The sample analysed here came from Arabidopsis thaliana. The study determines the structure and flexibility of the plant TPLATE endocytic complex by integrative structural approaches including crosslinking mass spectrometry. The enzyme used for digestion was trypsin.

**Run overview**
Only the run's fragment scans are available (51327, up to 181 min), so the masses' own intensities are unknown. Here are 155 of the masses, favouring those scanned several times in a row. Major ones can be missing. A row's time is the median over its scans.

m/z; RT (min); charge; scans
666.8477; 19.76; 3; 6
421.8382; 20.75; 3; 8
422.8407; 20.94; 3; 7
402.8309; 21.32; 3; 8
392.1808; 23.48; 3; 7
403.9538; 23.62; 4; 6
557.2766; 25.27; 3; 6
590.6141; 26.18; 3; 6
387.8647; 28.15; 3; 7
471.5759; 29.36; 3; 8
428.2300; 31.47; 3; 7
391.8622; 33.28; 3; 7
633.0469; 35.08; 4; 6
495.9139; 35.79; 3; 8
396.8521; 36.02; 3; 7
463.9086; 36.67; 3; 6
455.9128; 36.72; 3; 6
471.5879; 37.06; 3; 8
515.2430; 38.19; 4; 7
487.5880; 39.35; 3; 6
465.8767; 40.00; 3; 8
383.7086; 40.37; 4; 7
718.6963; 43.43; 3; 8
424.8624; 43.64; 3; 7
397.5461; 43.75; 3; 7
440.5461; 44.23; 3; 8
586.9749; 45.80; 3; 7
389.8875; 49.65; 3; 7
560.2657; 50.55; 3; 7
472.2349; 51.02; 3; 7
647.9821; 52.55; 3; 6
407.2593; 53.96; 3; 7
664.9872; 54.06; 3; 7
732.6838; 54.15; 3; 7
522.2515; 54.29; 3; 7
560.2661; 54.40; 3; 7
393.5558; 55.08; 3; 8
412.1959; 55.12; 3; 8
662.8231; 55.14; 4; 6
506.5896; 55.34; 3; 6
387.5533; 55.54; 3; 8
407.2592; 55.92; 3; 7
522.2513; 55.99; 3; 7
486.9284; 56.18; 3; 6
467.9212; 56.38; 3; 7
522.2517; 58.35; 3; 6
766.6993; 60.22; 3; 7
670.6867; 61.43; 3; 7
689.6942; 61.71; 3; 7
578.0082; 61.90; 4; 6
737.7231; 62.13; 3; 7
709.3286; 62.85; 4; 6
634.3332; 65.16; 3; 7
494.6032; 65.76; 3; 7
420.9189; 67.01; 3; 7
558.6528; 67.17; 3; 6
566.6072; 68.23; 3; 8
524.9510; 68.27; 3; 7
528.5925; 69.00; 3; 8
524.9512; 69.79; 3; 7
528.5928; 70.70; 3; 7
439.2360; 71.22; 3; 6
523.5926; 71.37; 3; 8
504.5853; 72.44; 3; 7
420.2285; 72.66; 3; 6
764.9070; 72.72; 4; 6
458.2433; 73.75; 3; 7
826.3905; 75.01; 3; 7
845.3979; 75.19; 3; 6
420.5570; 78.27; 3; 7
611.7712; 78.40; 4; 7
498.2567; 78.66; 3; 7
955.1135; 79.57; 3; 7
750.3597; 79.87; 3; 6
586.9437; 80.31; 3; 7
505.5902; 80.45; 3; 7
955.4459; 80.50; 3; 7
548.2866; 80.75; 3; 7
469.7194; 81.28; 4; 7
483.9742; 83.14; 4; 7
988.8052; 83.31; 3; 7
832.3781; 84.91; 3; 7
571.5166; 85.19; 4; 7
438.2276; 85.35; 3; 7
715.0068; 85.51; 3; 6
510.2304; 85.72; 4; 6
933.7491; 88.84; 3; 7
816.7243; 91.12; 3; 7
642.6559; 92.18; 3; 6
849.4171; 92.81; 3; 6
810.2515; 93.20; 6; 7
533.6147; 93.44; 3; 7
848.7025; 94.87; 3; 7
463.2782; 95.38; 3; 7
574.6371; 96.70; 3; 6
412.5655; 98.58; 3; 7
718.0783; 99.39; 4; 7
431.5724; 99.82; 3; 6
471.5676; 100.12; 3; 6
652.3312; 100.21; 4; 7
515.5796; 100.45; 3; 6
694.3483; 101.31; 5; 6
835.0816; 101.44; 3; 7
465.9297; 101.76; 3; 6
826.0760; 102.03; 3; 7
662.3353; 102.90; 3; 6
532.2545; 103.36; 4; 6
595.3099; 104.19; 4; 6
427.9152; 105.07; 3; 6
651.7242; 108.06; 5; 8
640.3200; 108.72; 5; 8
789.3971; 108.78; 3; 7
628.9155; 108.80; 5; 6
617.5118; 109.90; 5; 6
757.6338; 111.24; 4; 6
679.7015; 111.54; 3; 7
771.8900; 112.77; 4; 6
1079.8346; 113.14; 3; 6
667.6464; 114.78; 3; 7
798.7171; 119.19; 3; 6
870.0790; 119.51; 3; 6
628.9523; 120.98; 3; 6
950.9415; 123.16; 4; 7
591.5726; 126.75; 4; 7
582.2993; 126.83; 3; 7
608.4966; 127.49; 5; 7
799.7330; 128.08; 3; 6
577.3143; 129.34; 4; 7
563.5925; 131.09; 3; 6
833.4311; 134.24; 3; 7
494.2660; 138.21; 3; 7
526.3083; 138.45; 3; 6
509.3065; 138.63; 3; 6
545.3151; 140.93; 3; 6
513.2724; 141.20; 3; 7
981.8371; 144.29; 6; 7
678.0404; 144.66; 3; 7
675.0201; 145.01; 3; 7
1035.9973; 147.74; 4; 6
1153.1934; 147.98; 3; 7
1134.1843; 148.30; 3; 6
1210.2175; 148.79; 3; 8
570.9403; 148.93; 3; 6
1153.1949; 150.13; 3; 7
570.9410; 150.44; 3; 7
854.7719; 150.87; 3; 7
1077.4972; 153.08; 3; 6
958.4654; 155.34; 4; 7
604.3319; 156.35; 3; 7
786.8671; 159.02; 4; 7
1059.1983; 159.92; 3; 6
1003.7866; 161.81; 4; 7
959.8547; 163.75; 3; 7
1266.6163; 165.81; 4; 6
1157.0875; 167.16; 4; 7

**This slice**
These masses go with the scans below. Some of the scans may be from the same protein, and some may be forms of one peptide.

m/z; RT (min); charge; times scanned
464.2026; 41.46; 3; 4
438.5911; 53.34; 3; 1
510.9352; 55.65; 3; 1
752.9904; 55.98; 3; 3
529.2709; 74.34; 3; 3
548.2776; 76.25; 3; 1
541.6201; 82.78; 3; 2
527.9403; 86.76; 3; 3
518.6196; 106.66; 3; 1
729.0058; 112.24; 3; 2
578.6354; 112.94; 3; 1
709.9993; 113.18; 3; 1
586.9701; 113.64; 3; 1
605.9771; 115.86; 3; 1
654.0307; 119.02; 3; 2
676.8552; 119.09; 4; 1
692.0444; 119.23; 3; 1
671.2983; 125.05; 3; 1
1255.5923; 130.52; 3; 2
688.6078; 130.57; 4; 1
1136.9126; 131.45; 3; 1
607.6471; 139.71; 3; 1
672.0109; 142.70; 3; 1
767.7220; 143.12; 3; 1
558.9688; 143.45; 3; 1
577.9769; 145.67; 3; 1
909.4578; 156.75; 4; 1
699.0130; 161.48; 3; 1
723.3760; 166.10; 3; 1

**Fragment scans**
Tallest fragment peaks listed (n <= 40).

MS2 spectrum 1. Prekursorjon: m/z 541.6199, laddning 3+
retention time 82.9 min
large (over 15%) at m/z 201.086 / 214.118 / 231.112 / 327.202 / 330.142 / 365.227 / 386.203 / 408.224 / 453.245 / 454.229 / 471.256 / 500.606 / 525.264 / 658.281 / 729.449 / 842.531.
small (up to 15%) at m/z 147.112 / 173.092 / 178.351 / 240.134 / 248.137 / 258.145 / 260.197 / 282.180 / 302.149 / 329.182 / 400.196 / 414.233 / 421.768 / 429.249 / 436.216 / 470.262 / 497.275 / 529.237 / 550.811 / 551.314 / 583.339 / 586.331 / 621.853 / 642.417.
Likeliest peptide: no reliable match

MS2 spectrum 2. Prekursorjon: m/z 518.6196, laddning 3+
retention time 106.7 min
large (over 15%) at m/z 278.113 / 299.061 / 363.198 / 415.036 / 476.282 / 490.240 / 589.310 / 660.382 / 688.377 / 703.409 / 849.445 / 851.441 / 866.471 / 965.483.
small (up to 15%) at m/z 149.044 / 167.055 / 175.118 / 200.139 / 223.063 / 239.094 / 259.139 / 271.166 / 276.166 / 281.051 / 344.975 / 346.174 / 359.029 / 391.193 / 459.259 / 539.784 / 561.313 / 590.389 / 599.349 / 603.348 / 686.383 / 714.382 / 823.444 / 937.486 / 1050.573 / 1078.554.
Likeliest peptide: [+57.0215]-RFEVVYNLLSTR
Estimated confidence: 0.45
Runners-up: RFE[+57.0215]VVYNLLSTR (prob. 0.25); other (prob. 0.30)
Too few site-determining ions to place the modification firmly.
Identified fragments, taking the likeliest candidate: 175.118 (y1); 276.166 (y2); 363.198 (y3); 476.282 (y4); 703.409 (y6); 866.471 (y7); 490.240 (b3); 589.310 (b4); 688.377 (b5); 851.441 (b6); 965.483 (b7); 539.784 (b8^2); 259.139 (y2-17); 346.174 (y3-17); 459.259 (y4-17); 686.383 (y6-17); 849.445 (y7-17); 561.313 (a4); 660.382 (a5); 823.444 (a6); 937.486 (a7); 278.113 (int YN)

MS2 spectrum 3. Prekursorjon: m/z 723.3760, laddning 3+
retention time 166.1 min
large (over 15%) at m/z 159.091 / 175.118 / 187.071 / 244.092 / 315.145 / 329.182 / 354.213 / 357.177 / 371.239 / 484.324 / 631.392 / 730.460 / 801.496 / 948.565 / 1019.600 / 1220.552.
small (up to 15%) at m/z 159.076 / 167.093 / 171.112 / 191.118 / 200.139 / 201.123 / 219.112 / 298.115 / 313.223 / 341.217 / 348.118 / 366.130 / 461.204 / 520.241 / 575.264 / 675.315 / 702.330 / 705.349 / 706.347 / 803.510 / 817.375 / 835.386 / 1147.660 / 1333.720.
Likeliest peptide: DAGLYDSIWQAFAVFLPVR
Estimated confidence: 0.99
Runners-up: none
Identified fragments: 175.118 (y1); 371.239 (y3); 484.324 (y4); 631.392 (y5); 730.460 (y6); 801.496 (y7); 948.565 (y8); 1019.600 (y9); 1147.660 (y10); 187.071 (b2); 244.092 (b3); 357.177 (b4); 520.241 (b5); 835.386 (b8); 1220.552 (b11); 354.213 (y3-17); 817.375 (b8-18); 159.076 (a2); 329.182 (a4); 171.112 (int GL); 191.118 (int AF-28); 201.123 (int SI); 219.112 (int AF); 315.145 (int WQ); 348.118 (int YDS-18); 366.130 (int YDS); 159.091 (imm. W)

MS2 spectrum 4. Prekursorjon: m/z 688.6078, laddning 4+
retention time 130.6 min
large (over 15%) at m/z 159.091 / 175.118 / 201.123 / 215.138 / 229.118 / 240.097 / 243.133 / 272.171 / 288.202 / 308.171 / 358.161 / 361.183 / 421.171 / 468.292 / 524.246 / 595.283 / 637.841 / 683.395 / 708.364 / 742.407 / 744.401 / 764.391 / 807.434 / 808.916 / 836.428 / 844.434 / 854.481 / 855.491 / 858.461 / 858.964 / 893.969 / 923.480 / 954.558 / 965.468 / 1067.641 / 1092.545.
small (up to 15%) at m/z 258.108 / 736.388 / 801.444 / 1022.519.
Likeliest peptide: LH[+57.0215]LDEVKPEGVVNEAVEQIAYADR
Estimated confidence: 0.65
Runners-up: [+57.0215]-LHLDEVKPEGVVNEAVEQIAYADR (prob. 0.05); other (prob. 0.30)
Too few site-determining ions to place the modification firmly.
Identified fragments, taking the likeliest candidate: 175.118 (y1); 361.183 (y3); 524.246 (y4); 595.283 (y5); 708.364 (y6); 836.428 (y7); 965.468 (y8); 308.171 (b2); 764.391 (b6); 637.841 (b11^2); 744.401 (b13^2); 808.916 (b14^2); 844.434 (b15^2); 893.969 (b16^2); 1022.519 (b18^2); 201.123 (int LD-28); 229.118 (int LD); 240.097 (int EQ-18); 258.108 (int EQ); 358.161 (int LDE); 421.171 (int AYAD)

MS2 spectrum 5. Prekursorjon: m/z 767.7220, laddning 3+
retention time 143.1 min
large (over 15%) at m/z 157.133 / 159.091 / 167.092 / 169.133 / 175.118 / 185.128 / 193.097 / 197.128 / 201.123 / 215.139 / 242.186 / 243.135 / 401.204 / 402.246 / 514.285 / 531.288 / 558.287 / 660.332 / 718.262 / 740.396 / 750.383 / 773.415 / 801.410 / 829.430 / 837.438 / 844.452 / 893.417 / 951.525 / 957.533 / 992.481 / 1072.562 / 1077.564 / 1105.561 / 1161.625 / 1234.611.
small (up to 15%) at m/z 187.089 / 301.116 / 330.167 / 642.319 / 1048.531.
Likeliest peptide: unidentified

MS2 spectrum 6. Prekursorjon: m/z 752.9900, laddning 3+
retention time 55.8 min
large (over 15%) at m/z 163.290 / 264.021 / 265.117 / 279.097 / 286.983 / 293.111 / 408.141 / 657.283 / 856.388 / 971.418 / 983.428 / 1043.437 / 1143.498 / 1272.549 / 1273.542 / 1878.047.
Likeliest peptide: YEDYTAEIETADAQESHER
Estimated confidence: 0.90
Runners-up: none
Identified fragments: 657.283 (y5); 856.388 (y7); 971.418 (y8); 1143.498 (y10); 1272.549 (y11); 293.111 (b2); 408.141 (b3); 265.117 (a2); 279.097 (int DY); 1273.542 (y11 M+1)

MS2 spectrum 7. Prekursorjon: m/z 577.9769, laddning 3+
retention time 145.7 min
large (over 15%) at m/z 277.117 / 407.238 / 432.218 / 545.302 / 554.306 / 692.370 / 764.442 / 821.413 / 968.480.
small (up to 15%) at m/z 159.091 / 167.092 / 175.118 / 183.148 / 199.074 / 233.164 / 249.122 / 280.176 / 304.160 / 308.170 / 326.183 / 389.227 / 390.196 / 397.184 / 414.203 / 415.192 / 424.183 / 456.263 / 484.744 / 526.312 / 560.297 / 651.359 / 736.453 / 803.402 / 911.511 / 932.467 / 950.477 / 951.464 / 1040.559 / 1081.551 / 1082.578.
Likeliest peptide: H[+57.0215]LVFPIFEFLQER
Estimated confidence: 0.50
Runners-up: [+57.0215]-HLVFPIFEFLQER (prob. 0.25); other (prob. 0.25)
Too few site-determining ions to place the modification firmly.
Identified fragments, taking the likeliest candidate: 175.118 (y1); 304.160 (y2); 432.218 (y3); 545.302 (y4); 692.370 (y5); 821.413 (y6); 968.480 (y7); 484.744 (y7^2); 308.170 (b2); 407.238 (b3); 554.306 (b4); 651.359 (b5); 326.183 (b5^2); 764.442 (b6); 911.511 (b7); 456.263 (b7^2); 1040.559 (b8); 414.203 (y3-18); 415.192 (y3-17); 803.402 (y6-18); 950.477 (y7-18); 389.227 (b3-18); 167.092 (a1); 280.176 (a2); 526.312 (a4); 736.453 (a6); 249.122 (int FE-28); 277.117 (int FE); 424.183 (int FEF)

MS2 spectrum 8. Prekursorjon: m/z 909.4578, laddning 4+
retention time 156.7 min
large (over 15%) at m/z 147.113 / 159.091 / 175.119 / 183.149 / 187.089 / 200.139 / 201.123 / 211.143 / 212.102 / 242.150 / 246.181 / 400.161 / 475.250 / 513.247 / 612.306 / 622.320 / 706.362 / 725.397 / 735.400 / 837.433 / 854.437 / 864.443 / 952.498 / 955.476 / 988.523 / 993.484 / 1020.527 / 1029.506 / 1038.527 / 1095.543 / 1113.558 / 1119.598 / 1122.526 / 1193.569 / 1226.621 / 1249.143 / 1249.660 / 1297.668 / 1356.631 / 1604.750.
Likeliest peptide: FDHIVIETTGLANPAPIIQTFYAEEEIFNDVK
Estimated confidence: 0.90
Runners-up: none
Identified fragments: 147.113 (y1); 246.181 (y2); 475.250 (y4); 622.320 (y5); 735.400 (y6); 864.443 (y7); 993.484 (y8); 1122.526 (y9); 1193.569 (y10); 1356.631 (y11); 1604.750 (y13); 400.161 (b3); 513.247 (b4); 612.306 (b5); 725.397 (b6); 854.437 (b7); 955.476 (b8); 1113.558 (b10); 1297.668 (b12); 706.362 (b13^2); 1038.527 (b9-18); 1095.543 (b10-18); 183.149 (int PI-28); 211.143 (int PI); 212.102 (int NP); 242.150 (int IQ)

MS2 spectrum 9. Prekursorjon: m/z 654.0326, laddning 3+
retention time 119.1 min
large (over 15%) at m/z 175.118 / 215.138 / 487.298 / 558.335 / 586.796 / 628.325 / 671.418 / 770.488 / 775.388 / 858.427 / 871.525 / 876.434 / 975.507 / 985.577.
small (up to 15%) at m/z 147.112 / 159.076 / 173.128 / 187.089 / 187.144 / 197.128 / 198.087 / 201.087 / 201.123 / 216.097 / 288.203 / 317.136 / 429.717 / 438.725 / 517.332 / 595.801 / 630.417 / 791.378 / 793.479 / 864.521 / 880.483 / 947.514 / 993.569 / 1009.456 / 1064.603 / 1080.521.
Likeliest peptide: C[+57.0215]RPTIFTVNTVLAAQLR
Estimated confidence: 0.99
Runners-up: none
Identified fragments: 175.118 (y1); 288.203 (y2); 487.298 (y4); 558.335 (y5); 671.418 (y6); 770.488 (y7); 871.525 (y8); 985.577 (y9); 317.136 (b2); 159.076 (b2^2); 628.325 (b5); 775.388 (b6); 876.434 (b7); 438.725 (b7^2); 975.507 (b8); 595.801 (b10^2); 858.427 (b7-18); 429.717 (b7-18^2); 586.796 (b10-18^2); 947.514 (a8); 173.128 (int TV-28); 187.144 (int TI-28); 197.128 (int TI-18); 198.087 (int NT-18); 201.123 (int TV); 215.138 (int TI); 216.097 (int NT)

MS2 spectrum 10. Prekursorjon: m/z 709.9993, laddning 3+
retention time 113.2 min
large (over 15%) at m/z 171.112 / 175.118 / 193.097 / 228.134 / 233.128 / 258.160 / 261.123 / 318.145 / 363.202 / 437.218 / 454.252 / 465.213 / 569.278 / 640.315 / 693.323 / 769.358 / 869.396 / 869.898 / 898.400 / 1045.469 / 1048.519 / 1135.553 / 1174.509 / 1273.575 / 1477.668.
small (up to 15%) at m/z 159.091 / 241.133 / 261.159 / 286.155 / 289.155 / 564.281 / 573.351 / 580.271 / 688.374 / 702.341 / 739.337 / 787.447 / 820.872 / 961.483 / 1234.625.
Likeliest peptide: GLGYPYGFVEFEEADAAHR
Estimated confidence: 0.99
Runners-up: none
Identified fragments: 175.118 (y1); 454.252 (y4); 569.278 (y5); 640.315 (y6); 769.358 (y7); 898.400 (y8); 1045.469 (y9); 1174.509 (y10); 1273.575 (y11); 1477.668 (y13); 739.337 (y13^2); 820.872 (y14^2); 869.396 (y15^2); 171.112 (b2); 228.134 (b3); 233.128 (int YP-28); 261.123 (int YP); 318.145 (int GYP); 465.213 (int PYGF); 564.281 (int PYGFV); 693.323 (int PYGFVE); 869.898 (y15^2 M+1)

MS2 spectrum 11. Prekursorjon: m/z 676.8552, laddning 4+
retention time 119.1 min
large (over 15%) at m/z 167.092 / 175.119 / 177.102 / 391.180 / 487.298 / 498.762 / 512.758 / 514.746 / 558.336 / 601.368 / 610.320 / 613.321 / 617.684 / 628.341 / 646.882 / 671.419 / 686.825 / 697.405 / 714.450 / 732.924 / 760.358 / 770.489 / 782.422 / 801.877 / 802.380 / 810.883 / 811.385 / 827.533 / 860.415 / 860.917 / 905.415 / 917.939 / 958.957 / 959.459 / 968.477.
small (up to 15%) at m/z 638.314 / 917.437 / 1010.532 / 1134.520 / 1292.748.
Likeliest peptide: H[+57.0215]SVYSNC[+57.0215]RPTIFTVNTVLAAQLR
Estimated confidence: 0.25
Runners-up: [+57.0215]-HSVYSNC[+57.0215]RPTIFTVNTVLAAQLR (prob. 0.10); other (prob. 0.65)
Too few site-determining ions to place the modification firmly.
Identified fragments, taking the likeliest candidate: 175.119 (y1); 487.298 (y4); 558.336 (y5); 671.419 (y6); 770.489 (y7); 686.825 (b11^2); 760.358 (b12^2); 810.883 (b13^2); 860.415 (b14^2); 917.437 (b15^2); 801.877 (b13-18^2); 958.957 (b16-18^2); 167.092 (a1); 802.380 (b13-18^2 M+1); 811.385 (b13^2 M+1); 860.917 (b14^2 M+1); 917.939 (b15^2 M+1); 959.459 (b16-18^2 M+1)

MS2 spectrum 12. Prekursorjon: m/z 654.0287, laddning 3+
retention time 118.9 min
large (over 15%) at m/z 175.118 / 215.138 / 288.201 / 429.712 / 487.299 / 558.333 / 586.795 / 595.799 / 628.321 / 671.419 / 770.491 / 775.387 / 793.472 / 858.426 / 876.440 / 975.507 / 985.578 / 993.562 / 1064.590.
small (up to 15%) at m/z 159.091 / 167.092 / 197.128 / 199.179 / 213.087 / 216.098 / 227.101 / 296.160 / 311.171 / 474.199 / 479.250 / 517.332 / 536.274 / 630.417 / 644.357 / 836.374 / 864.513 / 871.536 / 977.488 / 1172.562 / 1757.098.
Same precursor as scan 9 and at about the same time. Recurring here: that scan's y1, y2, y4, y5, y6, y7, y8 and y9.
Likeliest peptide: C[+57.0215]RPTIFTVNTVLAAQLR
Estimated confidence: 0.99
Runners-up: none
Identified fragments: 175.118 (y1); 288.201 (y2); 487.299 (y4); 558.333 (y5); 671.419 (y6); 770.491 (y7); 871.536 (y8); 985.578 (y9); 628.321 (b5); 775.387 (b6); 876.440 (b7); 975.507 (b8); 595.799 (b10^2); 858.426 (b7-18); 429.712 (b7-18^2); 479.250 (b8-18^2); 536.274 (b9-18^2); 586.795 (b10-18^2); 197.128 (int TI-18); 215.138 (int TI); 216.098 (int NT)

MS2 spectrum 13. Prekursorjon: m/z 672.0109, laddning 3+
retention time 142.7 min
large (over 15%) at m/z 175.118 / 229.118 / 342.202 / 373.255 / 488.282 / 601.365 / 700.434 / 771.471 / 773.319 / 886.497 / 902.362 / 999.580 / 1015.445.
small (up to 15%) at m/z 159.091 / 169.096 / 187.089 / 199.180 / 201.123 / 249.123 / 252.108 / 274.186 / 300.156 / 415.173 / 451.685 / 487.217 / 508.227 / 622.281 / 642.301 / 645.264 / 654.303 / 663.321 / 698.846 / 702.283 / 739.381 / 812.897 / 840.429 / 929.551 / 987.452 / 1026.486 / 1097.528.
Likeliest peptide: GH[+57.0215]YTEGAELIDAVLDVVR
Estimated confidence: 0.55
Runners-up: [+57.0215]-GHYTEGAELIDAVLDVVR (prob. 0.20); other (prob. 0.25)
Too few site-determining ions to place the modification firmly.
Identified fragments, taking the likeliest candidate: 175.118 (y1); 274.186 (y2); 373.255 (y3); 488.282 (y4); 601.365 (y5); 700.434 (y6); 771.471 (y7); 886.497 (y8); 999.580 (y9); 252.108 (b2); 415.173 (b3); 645.264 (b5); 702.283 (b6); 773.319 (b7); 902.362 (b8); 451.685 (b8^2); 1015.445 (b9); 508.227 (b9^2); 622.281 (b11^2); 987.452 (a9); 201.123 (int ID-28); 229.118 (int ID); 300.156 (int IDA); 342.202 (int LID)

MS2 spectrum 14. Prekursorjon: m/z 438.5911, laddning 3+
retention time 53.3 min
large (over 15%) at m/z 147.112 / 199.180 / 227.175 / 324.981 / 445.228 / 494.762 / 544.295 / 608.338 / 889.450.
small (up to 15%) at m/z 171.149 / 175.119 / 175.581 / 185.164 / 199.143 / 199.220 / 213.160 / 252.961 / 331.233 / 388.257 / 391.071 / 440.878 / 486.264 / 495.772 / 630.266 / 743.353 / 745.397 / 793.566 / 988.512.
Likeliest peptide: ILVVGSHGYGAIK
Estimated confidence: 0.99
Runners-up: none
Identified fragments: 147.112 (y1); 331.233 (y3); 388.257 (y4); 608.338 (y6); 745.397 (y7); 889.450 (y9); 445.228 (y9^2); 988.512 (y10); 494.762 (y10^2); 544.295 (y11^2); 227.175 (b2); 199.180 (a2); 171.149 (int VV-28); 185.164 (int LV-28); 199.143 (int VV); 213.160 (int LV)

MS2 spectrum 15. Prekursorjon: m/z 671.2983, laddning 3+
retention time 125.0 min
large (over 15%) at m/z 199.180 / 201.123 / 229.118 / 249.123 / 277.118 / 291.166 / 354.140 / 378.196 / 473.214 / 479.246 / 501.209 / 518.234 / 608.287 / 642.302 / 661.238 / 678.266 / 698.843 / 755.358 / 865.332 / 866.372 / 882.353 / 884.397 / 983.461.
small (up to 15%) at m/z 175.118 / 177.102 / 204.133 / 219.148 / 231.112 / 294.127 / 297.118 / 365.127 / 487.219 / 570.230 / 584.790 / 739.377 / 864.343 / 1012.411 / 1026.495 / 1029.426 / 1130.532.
Likeliest peptide: [+57.0215]-QQGFC[+57.0215]FGFVEFETSSGK
Estimated confidence: 0.40
Runners-up: other (prob. 0.60)
Identified fragments: 204.133 (y2); 291.166 (y3); 378.196 (y4); 479.246 (y5); 608.287 (y6); 755.358 (y7); 884.397 (y8); 983.461 (y9); 1130.532 (y10); 518.234 (b4); 678.266 (b5); 882.353 (b7); 1029.426 (b8); 297.118 (b2-17); 354.140 (b3-17); 501.209 (b4-17); 661.238 (b5-17); 864.343 (b7-18); 865.332 (b7-17); 201.123 (int VE-28); 229.118 (int VE); 249.123 (int EF-28); 277.118 (int EF); 365.127 (int GFC[+57.0215])

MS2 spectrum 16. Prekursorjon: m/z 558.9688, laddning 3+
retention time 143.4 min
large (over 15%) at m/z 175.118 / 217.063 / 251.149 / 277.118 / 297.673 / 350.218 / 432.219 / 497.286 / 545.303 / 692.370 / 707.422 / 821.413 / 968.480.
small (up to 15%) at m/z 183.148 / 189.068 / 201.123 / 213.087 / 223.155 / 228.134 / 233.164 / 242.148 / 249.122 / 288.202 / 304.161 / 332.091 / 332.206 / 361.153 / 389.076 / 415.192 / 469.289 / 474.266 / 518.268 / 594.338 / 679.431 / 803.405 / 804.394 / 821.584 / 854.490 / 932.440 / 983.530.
Likeliest peptide: HLVFPIFEFLQER
Estimated confidence: 0.90
Runners-up: none
Identified fragments: 175.118 (y1); 304.161 (y2); 432.219 (y3); 545.303 (y4); 692.370 (y5); 821.413 (y6); 968.480 (y7); 251.149 (b2); 350.218 (b3); 497.286 (b4); 594.338 (b5); 297.673 (b5^2); 707.422 (b6); 854.490 (b7); 983.530 (b8); 415.192 (y3-17); 803.405 (y6-18); 804.394 (y6-17); 332.206 (b3-18); 223.155 (a2); 469.289 (a4); 679.431 (a6); 242.148 (int LQ); 249.122 (int FE-28); 277.118 (int FE)

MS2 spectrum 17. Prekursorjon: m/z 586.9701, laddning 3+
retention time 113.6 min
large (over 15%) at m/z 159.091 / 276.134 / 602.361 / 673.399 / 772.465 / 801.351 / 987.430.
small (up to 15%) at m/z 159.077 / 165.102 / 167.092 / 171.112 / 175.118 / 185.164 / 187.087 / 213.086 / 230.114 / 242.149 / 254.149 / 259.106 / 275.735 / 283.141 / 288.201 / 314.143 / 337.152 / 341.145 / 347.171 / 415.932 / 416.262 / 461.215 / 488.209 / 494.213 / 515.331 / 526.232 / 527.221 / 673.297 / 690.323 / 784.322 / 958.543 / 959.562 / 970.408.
Likeliest peptide: FQANPDQWVASVQLR
Estimated confidence: 0.99
Runners-up: none
Identified fragments: 175.118 (y1); 288.201 (y2); 416.262 (y3); 515.331 (y4); 602.361 (y5); 673.399 (y6); 772.465 (y7); 958.543 (y8); 276.134 (b2); 347.171 (b3); 461.215 (b4); 673.297 (b6); 801.351 (b7); 987.430 (b8); 259.106 (b2-17); 784.322 (b7-17); 970.408 (b8-17); 159.077 (int AS); 171.112 (int VA); 213.086 (int PD); 242.149 (int QL); 283.141 (int ANP); 314.143 (int QAN); 341.145 (int PDQ); 527.221 (int PDQW); 159.091 (imm. W)

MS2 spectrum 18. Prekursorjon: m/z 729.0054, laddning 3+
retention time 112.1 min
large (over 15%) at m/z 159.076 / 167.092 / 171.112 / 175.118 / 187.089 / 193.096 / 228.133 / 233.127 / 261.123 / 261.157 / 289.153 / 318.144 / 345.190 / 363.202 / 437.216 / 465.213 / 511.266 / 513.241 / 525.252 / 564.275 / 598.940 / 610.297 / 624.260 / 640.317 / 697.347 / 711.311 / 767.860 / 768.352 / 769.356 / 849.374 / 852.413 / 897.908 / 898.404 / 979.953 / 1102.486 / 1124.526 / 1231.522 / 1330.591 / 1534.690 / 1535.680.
Likeliest peptide: GLGYPYGFVEFE[+57.0215]EADAAHR
Estimated confidence: 0.35
Runners-up: GLGYPYGFVEFEEADAAH[+57.0215]R (prob. 0.15); GLGYPYGFVE[+57.0215]FEEADAAHR (prob. 0.10); other (prob. 0.40)
Too few site-determining ions to place the modification firmly.
Identified fragments, taking the likeliest candidate: 175.118 (y1); 640.317 (y6); 769.356 (y7); 1102.486 (y9); 1231.522 (y10); 1330.591 (y11); 1534.690 (y13); 767.860 (y13^2); 849.374 (y14^2); 897.908 (y15^2); 171.112 (b2); 228.133 (b3); 318.144 (int GYP); 465.213 (int PYGF); 564.275 (int PYGFV); 898.404 (y15^2 M+1)

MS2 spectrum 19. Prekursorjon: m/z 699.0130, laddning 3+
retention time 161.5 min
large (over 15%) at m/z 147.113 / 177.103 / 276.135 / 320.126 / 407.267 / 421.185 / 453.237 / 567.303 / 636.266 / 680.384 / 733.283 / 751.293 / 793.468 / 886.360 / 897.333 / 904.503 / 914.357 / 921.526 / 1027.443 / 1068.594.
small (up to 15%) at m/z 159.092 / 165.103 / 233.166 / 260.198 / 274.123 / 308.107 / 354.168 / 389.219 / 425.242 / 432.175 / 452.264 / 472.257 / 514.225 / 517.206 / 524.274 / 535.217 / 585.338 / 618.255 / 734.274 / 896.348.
Likeliest peptide: [+57.0215]-FDTNTDYLFQLLC[+57.0215]FLK
Estimated confidence: 0.55
Runners-up: FD[+57.0215]TNTDYLFQLLC[+57.0215]FLK (prob. 0.15); other (prob. 0.30)
Too few site-determining ions to place the modification firmly.
Identified fragments, taking the likeliest candidate: 147.113 (y1); 260.198 (y2); 407.267 (y3); 567.303 (y4); 680.384 (y5); 793.468 (y6); 921.526 (y7); 1068.594 (y8); 320.126 (b2); 535.217 (b4); 636.266 (b5); 751.293 (b6); 914.357 (b7); 1027.443 (b8); 904.503 (y7-17); 517.206 (b4-18); 618.255 (b5-18); 733.283 (b6-18); 896.348 (b7-18); 897.333 (b7-17); 177.103 (a1); 886.360 (a7); 274.123 (int LC[+57.0215]); 276.135 (int FQ); 308.107 (int C[+57.0215]F); 389.219 (int LFQ); 432.175 (int DTNT)

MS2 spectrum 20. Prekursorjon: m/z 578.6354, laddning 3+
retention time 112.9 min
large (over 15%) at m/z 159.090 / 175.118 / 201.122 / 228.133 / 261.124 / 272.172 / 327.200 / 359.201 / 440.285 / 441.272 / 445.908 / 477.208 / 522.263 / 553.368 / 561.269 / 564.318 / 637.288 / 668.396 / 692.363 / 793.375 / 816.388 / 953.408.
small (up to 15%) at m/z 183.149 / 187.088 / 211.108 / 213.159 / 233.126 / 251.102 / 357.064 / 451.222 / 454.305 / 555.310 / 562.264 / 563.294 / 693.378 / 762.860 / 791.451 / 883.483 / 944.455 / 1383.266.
Likeliest peptide: VQVLIDIC[+57.0215]GVDYPSR
Estimated confidence: 0.99
Runners-up: none
Identified fragments: 175.118 (y1); 359.201 (y3); 522.263 (y4); 637.288 (y5); 793.375 (y7); 953.408 (y8); 477.208 (y8^2); 228.133 (b2); 327.200 (b3); 440.285 (b4); 553.368 (b5); 668.396 (b6); 211.108 (b2-17); 213.159 (int VL); 233.126 (int YP-28); 261.124 (int YP)

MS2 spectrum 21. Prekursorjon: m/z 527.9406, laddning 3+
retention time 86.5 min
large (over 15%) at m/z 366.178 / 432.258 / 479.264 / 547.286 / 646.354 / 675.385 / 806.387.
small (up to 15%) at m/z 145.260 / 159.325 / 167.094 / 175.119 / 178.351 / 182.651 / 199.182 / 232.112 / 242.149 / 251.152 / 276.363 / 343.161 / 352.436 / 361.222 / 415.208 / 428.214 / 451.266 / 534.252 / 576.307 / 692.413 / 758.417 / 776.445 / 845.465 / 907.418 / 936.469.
Likeliest peptide: DLHLPVTC[+57.0215]VDASVR
Estimated confidence: 0.99
Runners-up: none
Identified fragments: 175.119 (y1); 361.222 (y3); 432.258 (y4); 547.286 (y5); 646.354 (y6); 806.387 (y7); 366.178 (b3); 479.264 (b4); 675.385 (b6); 936.469 (b8); 758.417 (b7-18); 451.266 (a4); 251.152 (int LH)

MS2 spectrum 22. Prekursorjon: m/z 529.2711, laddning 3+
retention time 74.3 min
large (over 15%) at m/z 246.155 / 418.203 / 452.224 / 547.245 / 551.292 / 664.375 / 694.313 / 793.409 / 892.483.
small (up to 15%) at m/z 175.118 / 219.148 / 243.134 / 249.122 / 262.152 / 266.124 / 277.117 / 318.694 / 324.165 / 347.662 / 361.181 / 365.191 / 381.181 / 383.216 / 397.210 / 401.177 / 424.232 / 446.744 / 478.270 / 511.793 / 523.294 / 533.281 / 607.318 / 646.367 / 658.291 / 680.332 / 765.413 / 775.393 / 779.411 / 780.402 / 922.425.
Likeliest peptide: SVHGAVIEVFEGDAR
Estimated confidence: 0.99
Runners-up: none
Identified fragments: 175.118 (y1); 246.155 (y2); 361.181 (y3); 418.203 (y4); 547.245 (y5); 694.313 (y6); 347.662 (y6^2); 922.425 (y8); 324.165 (b3); 452.224 (b5); 551.292 (b6); 664.375 (b7); 397.210 (b8^2); 892.483 (b9); 446.744 (b9^2); 401.177 (y4-17); 533.281 (b6-18); 646.367 (b7-18); 424.232 (a5); 523.294 (a6); 243.134 (int IE); 249.122 (int FE-28); 266.124 (int HGA); 277.117 (int FE); 365.191 (int VHGA)

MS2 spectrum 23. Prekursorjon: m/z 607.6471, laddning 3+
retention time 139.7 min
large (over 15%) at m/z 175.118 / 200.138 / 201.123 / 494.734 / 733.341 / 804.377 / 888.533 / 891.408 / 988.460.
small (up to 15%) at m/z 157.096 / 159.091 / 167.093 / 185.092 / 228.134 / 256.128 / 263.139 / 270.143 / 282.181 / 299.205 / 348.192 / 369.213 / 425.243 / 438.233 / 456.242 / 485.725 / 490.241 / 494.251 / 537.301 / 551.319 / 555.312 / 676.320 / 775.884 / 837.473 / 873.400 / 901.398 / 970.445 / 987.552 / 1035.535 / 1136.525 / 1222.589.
Likeliest peptide: ISSVVSLFPSAGWWER
Estimated confidence: 0.99
Runners-up: none
Identified fragments: 175.118 (y1); 490.241 (y3); 676.320 (y4); 733.341 (y5); 804.377 (y6); 891.408 (y7); 988.460 (y8); 494.734 (y8^2); 201.123 (b2); 873.400 (y7-18); 970.445 (y8-18); 485.725 (y8-18^2); 270.143 (b3-18); 369.213 (b4-18); 555.312 (b6-18); 157.096 (int PS-28); 185.092 (int PS); 256.128 (int PSA); 348.192 (int SLF); 159.091 (imm. W)

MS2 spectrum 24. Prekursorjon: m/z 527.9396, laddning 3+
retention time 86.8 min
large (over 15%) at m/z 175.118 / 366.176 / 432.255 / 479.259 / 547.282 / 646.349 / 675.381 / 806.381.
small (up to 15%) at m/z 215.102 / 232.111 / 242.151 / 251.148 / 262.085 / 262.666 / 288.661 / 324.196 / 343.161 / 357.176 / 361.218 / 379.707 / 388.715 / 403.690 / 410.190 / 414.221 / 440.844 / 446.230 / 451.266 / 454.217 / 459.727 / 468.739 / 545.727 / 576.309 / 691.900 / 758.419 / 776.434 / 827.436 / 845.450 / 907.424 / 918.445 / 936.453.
The same precursor as scan 21 and at about the same time. The peaks in common include scan 21's b6, b8, y1, y3, y4, y5, y6 and y7.
Likeliest peptide: DLHLPVTC[+57.0215]VDASVR
Estimated confidence: 0.99
Runners-up: none
Identified fragments: 175.118 (y1); 361.218 (y3); 432.255 (y4); 547.282 (y5); 646.349 (y6); 806.381 (y7); 403.690 (y7^2); 907.424 (y8); 454.217 (y8^2); 366.176 (b3); 479.259 (b4); 576.309 (b5); 288.661 (b5^2); 675.381 (b6); 776.434 (b7); 388.715 (b7^2); 936.453 (b8); 468.739 (b8^2); 758.419 (b7-18); 379.707 (b7-18^2); 918.445 (b8-18); 459.727 (b8-18^2); 451.266 (a4); 215.102 (int VD); 251.148 (int LH); 262.085 (int TC[+57.0215])

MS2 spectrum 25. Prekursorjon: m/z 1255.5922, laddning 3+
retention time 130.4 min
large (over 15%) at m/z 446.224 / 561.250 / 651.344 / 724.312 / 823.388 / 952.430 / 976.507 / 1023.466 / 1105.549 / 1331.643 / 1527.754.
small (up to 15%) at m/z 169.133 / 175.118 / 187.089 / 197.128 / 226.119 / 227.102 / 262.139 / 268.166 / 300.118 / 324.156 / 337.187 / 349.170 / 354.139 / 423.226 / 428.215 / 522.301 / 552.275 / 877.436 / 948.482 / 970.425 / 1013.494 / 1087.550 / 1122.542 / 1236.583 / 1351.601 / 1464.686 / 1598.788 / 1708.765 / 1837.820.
Likeliest peptide: VVVSHEPEVEPEPVASIEEEDLDNVAEVYDPSDK
Estimated confidence: 0.99
Runners-up: none
Identified fragments: 262.139 (y2); 349.170 (y3); 446.224 (y4); 561.250 (y5); 724.312 (y6); 823.388 (y7); 952.430 (y8); 1023.466 (y9); 1122.542 (y10); 1236.583 (y11); 1351.601 (y12); 1464.686 (y13); 1708.765 (y15); 1837.820 (y16); 522.301 (b5); 651.344 (b6); 877.436 (b8); 976.507 (b9); 1105.549 (b10); 1331.643 (b12); 1527.754 (b14); 1598.788 (b15); 428.215 (y4-18); 1087.550 (b10-18); 169.133 (int PV-28); 197.128 (int PV); 227.102 (int EP); 268.166 (int PVA); 300.118 (int DPS); 324.156 (int PEP); 354.139 (int SHE)

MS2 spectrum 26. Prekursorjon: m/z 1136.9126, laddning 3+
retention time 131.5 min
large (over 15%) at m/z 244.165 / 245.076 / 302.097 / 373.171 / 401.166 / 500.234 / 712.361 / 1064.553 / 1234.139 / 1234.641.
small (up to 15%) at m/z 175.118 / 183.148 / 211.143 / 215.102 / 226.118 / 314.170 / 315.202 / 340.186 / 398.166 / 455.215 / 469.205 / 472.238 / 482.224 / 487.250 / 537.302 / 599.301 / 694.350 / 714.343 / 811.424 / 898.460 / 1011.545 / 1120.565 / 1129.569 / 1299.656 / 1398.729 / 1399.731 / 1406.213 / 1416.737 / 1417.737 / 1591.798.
Likeliest peptide: DEGVVVDVEPIEPPTQISHNEILSVPQGDAPK
Estimated confidence: 0.99
Runners-up: none
Identified fragments: 244.165 (y2); 315.202 (y3); 487.250 (y5); 712.361 (y7); 811.424 (y8); 898.460 (y9); 1011.545 (y10); 1591.798 (y15); 1064.553 (y20^2); 1234.139 (y23^2); 245.076 (b2); 302.097 (b3); 401.166 (b4); 500.234 (b5); 599.301 (b6); 1299.656 (b24^2); 694.350 (y7-18); 1120.565 (y21-17^2); 482.224 (b5-18); 373.171 (a4); 472.238 (a5); 183.148 (int PI-28); 211.143 (int PI); 215.102 (int VD); 226.118 (int PQ); 314.170 (int VVD); 340.186 (int EPI); 398.166 (int PQGD); 469.205 (int PQGDA); 537.302 (int PPTQI); 1234.641 (y23^2 M+1)

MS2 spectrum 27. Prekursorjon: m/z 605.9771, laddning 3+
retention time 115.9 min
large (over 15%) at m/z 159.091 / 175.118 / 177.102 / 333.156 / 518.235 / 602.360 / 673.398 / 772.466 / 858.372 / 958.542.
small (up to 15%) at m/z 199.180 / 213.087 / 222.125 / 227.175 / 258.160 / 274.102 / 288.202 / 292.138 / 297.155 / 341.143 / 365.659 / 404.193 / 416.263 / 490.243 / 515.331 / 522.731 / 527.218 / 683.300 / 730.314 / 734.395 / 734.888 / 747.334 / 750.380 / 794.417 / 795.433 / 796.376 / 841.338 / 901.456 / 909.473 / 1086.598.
Compared with scan 17, the neutral mass is about 57.02 Da heavier. The peaks in common include that scan's y1, y2, y3, y4, y5, y6, y7 and y8. Shifted by that mass: that scan's b2 to 333.156, b3 to 404.193, b4 to 518.235, b6 to 730.314, b7 to 858.372.
Likeliest peptide: [+57.0215]-FQANPDQWVASVQLR
Estimated confidence: 0.70
Runners-up: other (prob. 0.30)
Identified fragments: 175.118 (y1); 288.202 (y2); 416.263 (y3); 515.331 (y4); 602.360 (y5); 673.398 (y6); 772.466 (y7); 958.542 (y8); 1086.598 (y9); 333.156 (b2); 404.193 (b3); 518.235 (b4); 730.314 (b6); 858.372 (b7); 841.338 (b7-17); 177.102 (a1); 490.243 (a4); 213.087 (int PD); 341.143 (int PDQ); 159.091 (imm. W)

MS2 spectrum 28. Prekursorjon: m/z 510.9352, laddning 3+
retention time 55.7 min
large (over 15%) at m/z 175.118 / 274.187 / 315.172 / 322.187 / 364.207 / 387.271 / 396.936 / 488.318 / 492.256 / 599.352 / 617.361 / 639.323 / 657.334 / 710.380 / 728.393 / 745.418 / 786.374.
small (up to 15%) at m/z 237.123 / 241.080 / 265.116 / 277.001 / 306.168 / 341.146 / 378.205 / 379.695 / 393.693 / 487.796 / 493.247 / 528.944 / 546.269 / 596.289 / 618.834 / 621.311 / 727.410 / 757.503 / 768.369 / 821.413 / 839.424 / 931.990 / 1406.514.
Likeliest peptide: ALHTSFEQETLVR
Estimated confidence: 0.99
Runners-up: none
Identified fragments: 175.118 (y1); 274.187 (y2); 387.271 (y3); 488.318 (y4); 617.361 (y5); 745.418 (y6); 322.187 (b3); 657.334 (b6); 786.374 (b7); 393.693 (b7^2); 599.352 (y5-18); 727.410 (y6-18); 728.393 (y6-17); 364.207 (y6-18^2); 546.269 (y9-17^2); 492.256 (b5-18); 639.323 (b6-18); 768.369 (b7-18)

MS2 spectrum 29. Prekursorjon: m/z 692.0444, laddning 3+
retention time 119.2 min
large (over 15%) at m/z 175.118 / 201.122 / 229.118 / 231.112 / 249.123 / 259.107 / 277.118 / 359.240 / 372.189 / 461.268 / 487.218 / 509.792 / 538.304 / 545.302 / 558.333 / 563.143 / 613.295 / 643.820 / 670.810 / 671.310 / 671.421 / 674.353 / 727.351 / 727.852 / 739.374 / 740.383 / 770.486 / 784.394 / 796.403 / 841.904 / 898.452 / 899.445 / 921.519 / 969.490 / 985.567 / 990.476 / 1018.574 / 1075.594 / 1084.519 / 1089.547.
Against scan 9, the neutral mass is about 114.04 Da heavier. Shared peaks include that scan's y1, y5, y6, y7 and y9. Shifted by that mass: that scan's b7 to 990.476 (b8 here), b8 to 1089.547 (b9 here).
Likeliest peptide: NC[+57.0215]RPTIFTVNTVLAAQLR
Estimated confidence: 0.90
Runners-up: none
Identified fragments: 175.118 (y1); 558.333 (y5); 671.421 (y6); 770.486 (y7); 985.567 (y9); 990.476 (b8); 1089.547 (b9); 643.820 (b11-18^2)

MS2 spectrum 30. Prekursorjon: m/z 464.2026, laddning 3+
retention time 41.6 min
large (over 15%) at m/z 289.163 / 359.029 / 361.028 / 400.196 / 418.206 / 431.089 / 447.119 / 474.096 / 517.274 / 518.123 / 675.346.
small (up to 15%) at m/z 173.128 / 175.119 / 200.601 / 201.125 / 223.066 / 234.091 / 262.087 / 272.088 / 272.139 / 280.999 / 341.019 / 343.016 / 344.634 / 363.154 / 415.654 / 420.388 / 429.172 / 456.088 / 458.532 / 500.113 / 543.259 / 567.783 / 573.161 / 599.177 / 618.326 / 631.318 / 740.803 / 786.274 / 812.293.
Likeliest peptide: no peptide assigned

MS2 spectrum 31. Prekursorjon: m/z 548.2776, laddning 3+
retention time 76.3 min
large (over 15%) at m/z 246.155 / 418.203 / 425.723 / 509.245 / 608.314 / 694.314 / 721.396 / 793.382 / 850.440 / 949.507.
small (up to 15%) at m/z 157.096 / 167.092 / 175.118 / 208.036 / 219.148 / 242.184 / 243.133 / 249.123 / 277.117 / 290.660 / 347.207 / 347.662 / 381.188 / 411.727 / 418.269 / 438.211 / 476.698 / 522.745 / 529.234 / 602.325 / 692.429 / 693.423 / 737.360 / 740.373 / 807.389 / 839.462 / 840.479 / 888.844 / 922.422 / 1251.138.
Likeliest peptide: SVH[+57.0215]GAVIEVFEGDAR
Estimated confidence: 0.45
Runners-up: [+57.0215]-SVHGAVIEVFEGDAR (prob. 0.25); other (prob. 0.30)
Too few site-determining ions to place the modification firmly.
Identified fragments, taking the likeliest candidate: 175.118 (y1); 246.155 (y2); 418.203 (y4); 694.314 (y6); 347.662 (y6^2); 793.382 (y7); 922.422 (y8); 381.188 (b3); 438.211 (b4); 509.245 (b5); 608.314 (b6); 721.396 (b7); 850.440 (b8); 425.723 (b8^2); 949.507 (b9); 529.234 (y5-18); 243.133 (int IE); 249.123 (int FE-28); 277.117 (int FE)

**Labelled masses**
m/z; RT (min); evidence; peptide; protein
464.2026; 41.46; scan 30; unassigned; -
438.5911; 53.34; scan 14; ILVVGSHGYGAIK; UspA domain-containing protein (A0A5S9X7V0)
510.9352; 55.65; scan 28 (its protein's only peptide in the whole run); ALHTSFEQETLVR; At1g60070 (rests on one peptide)
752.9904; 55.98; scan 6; YEDYTAEIETADAQESHER; NTF2
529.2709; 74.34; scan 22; SVHGAVIEVFEGDAR; UspA domain-containing protein (A0A5S9X7V0)
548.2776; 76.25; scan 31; SVH[+57.0215]GAVIEVFEGDAR (only a guess); UspA domain-containing protein (A0A5S9X7V0), if the peptide is right
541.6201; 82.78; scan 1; unassigned; -
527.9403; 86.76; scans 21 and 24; DLHLPVTC[+57.0215]VDASVR; GMP synthase [glutamine-hydrolyzing] (A0A178W8M8)
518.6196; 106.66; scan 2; [+57.0215]-RFEVVYNLLSTR (only a guess); NAD9, if the peptide is right
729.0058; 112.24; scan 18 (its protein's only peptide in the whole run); GLGYPYGFVEFE[+57.0215]EADAAHR (only a guess); RNA-binding protein-like (Q9FJK5), if the peptide is right (rests on one peptide)
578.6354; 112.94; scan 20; VQVLIDIC[+57.0215]GVDYPSR; NAD9
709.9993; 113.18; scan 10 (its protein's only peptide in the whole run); GLGYPYGFVEFEEADAAHR; RNA-binding protein-like (Q9FJK5) (rests on one peptide)
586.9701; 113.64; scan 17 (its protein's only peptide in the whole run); FQANPDQWVASVQLR; 60S ribosomal export protein NMD3 (A0A7G2EB84) (rests on one peptide)
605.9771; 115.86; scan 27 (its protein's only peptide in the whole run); [+57.0215]-FQANPDQWVASVQLR (uncertain); 60S ribosomal export protein NMD3 (A0A7G2EB84), if the peptide is right (rests on one peptide)
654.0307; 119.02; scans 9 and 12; C[+57.0215]RPTIFTVNTVLAAQLR; EMB1796
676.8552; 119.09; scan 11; H[+57.0215]SVYSNC[+57.0215]RPTIFTVNTVLAAQLR (only a guess); EMB1796, if the peptide is right
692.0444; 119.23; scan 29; NC[+57.0215]RPTIFTVNTVLAAQLR; EMB1796
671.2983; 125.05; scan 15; [+57.0215]-QQGFC[+57.0215]FGFVEFETSSGK (only a guess); NTF2, if the peptide is right
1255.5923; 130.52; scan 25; VVVSHEPEVEPEPVASIEEEDLDNVAEVYDPSDK; NTF2
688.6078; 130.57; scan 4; LH[+57.0215]LDEVKPEGVVNEAVEQIAYADR (uncertain); CobW C-terminal domain-containing protein (A0A654ESB2), if the peptide is right
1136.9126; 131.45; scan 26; DEGVVVDVEPIEPPTQISHNEILSVPQGDAPK; NTF2
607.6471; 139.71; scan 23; ISSVVSLFPSAGWWER; NAD9
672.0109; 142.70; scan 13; GH[+57.0215]YTEGAELIDAVLDVVR (uncertain); TUBB6 (or a close relative), if the peptide is right
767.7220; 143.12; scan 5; unassigned; -
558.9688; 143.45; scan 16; HLVFPIFEFLQER; TIF3E1
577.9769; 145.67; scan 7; H[+57.0215]LVFPIFEFLQER (only a guess); TIF3E1, if the peptide is right
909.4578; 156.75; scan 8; FDHIVIETTGLANPAPIIQTFYAEEEIFNDVK; CobW C-terminal domain-containing protein (A0A654ESB2)
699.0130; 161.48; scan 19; [+57.0215]-FDTNTDYLFQLLC[+57.0215]FLK (uncertain); NAD9, if the peptide is right
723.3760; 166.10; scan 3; DAGLYDSIWQAFAVFLPVR; GMP synthase [glutamine-hydrolyzing] (A0A178W8M8)

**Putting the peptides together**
- Scans 3, 21 and 24: 2 peptides of GMP synthase [glutamine-hydrolyzing] (AXX17_At1g57100, A0A178W8M8). These scans cover residues 280-293 and 446-464 of its 534 residues.
- Scans 6, 25 and 26: 3 peptides of Nuclear transport factor 2 (NTF2, Q9FME2). These scans cover residues 71-89 and 162-227 of its 460 residues. Scan 15 may belong here too.
- Scans 9, 12 and 29: 2 peptides of Pentatricopeptide repeat-containing protein At3g49240, mitochondrial (EMB1796, Q9M3A8). These scans cover residues 125-142 of its 629 residues. Scan 11 may belong here too.
- Scans 14 and 22: 2 peptides of UspA domain-containing protein (C24_LOCUS11137, A0A5S9X7V0). These scans cover residues 127-141 and 155-167 of its 196 residues. Scan 31 may belong here too.
- Scans 20 and 23: 2 peptides of NADH dehydrogenase [ubiquinone] iron-sulfur protein 3 (NAD9, Q95748). These scans cover residues 53-67 and 98-113 of its 190 residues. Scans 2 and 19 may belong here too.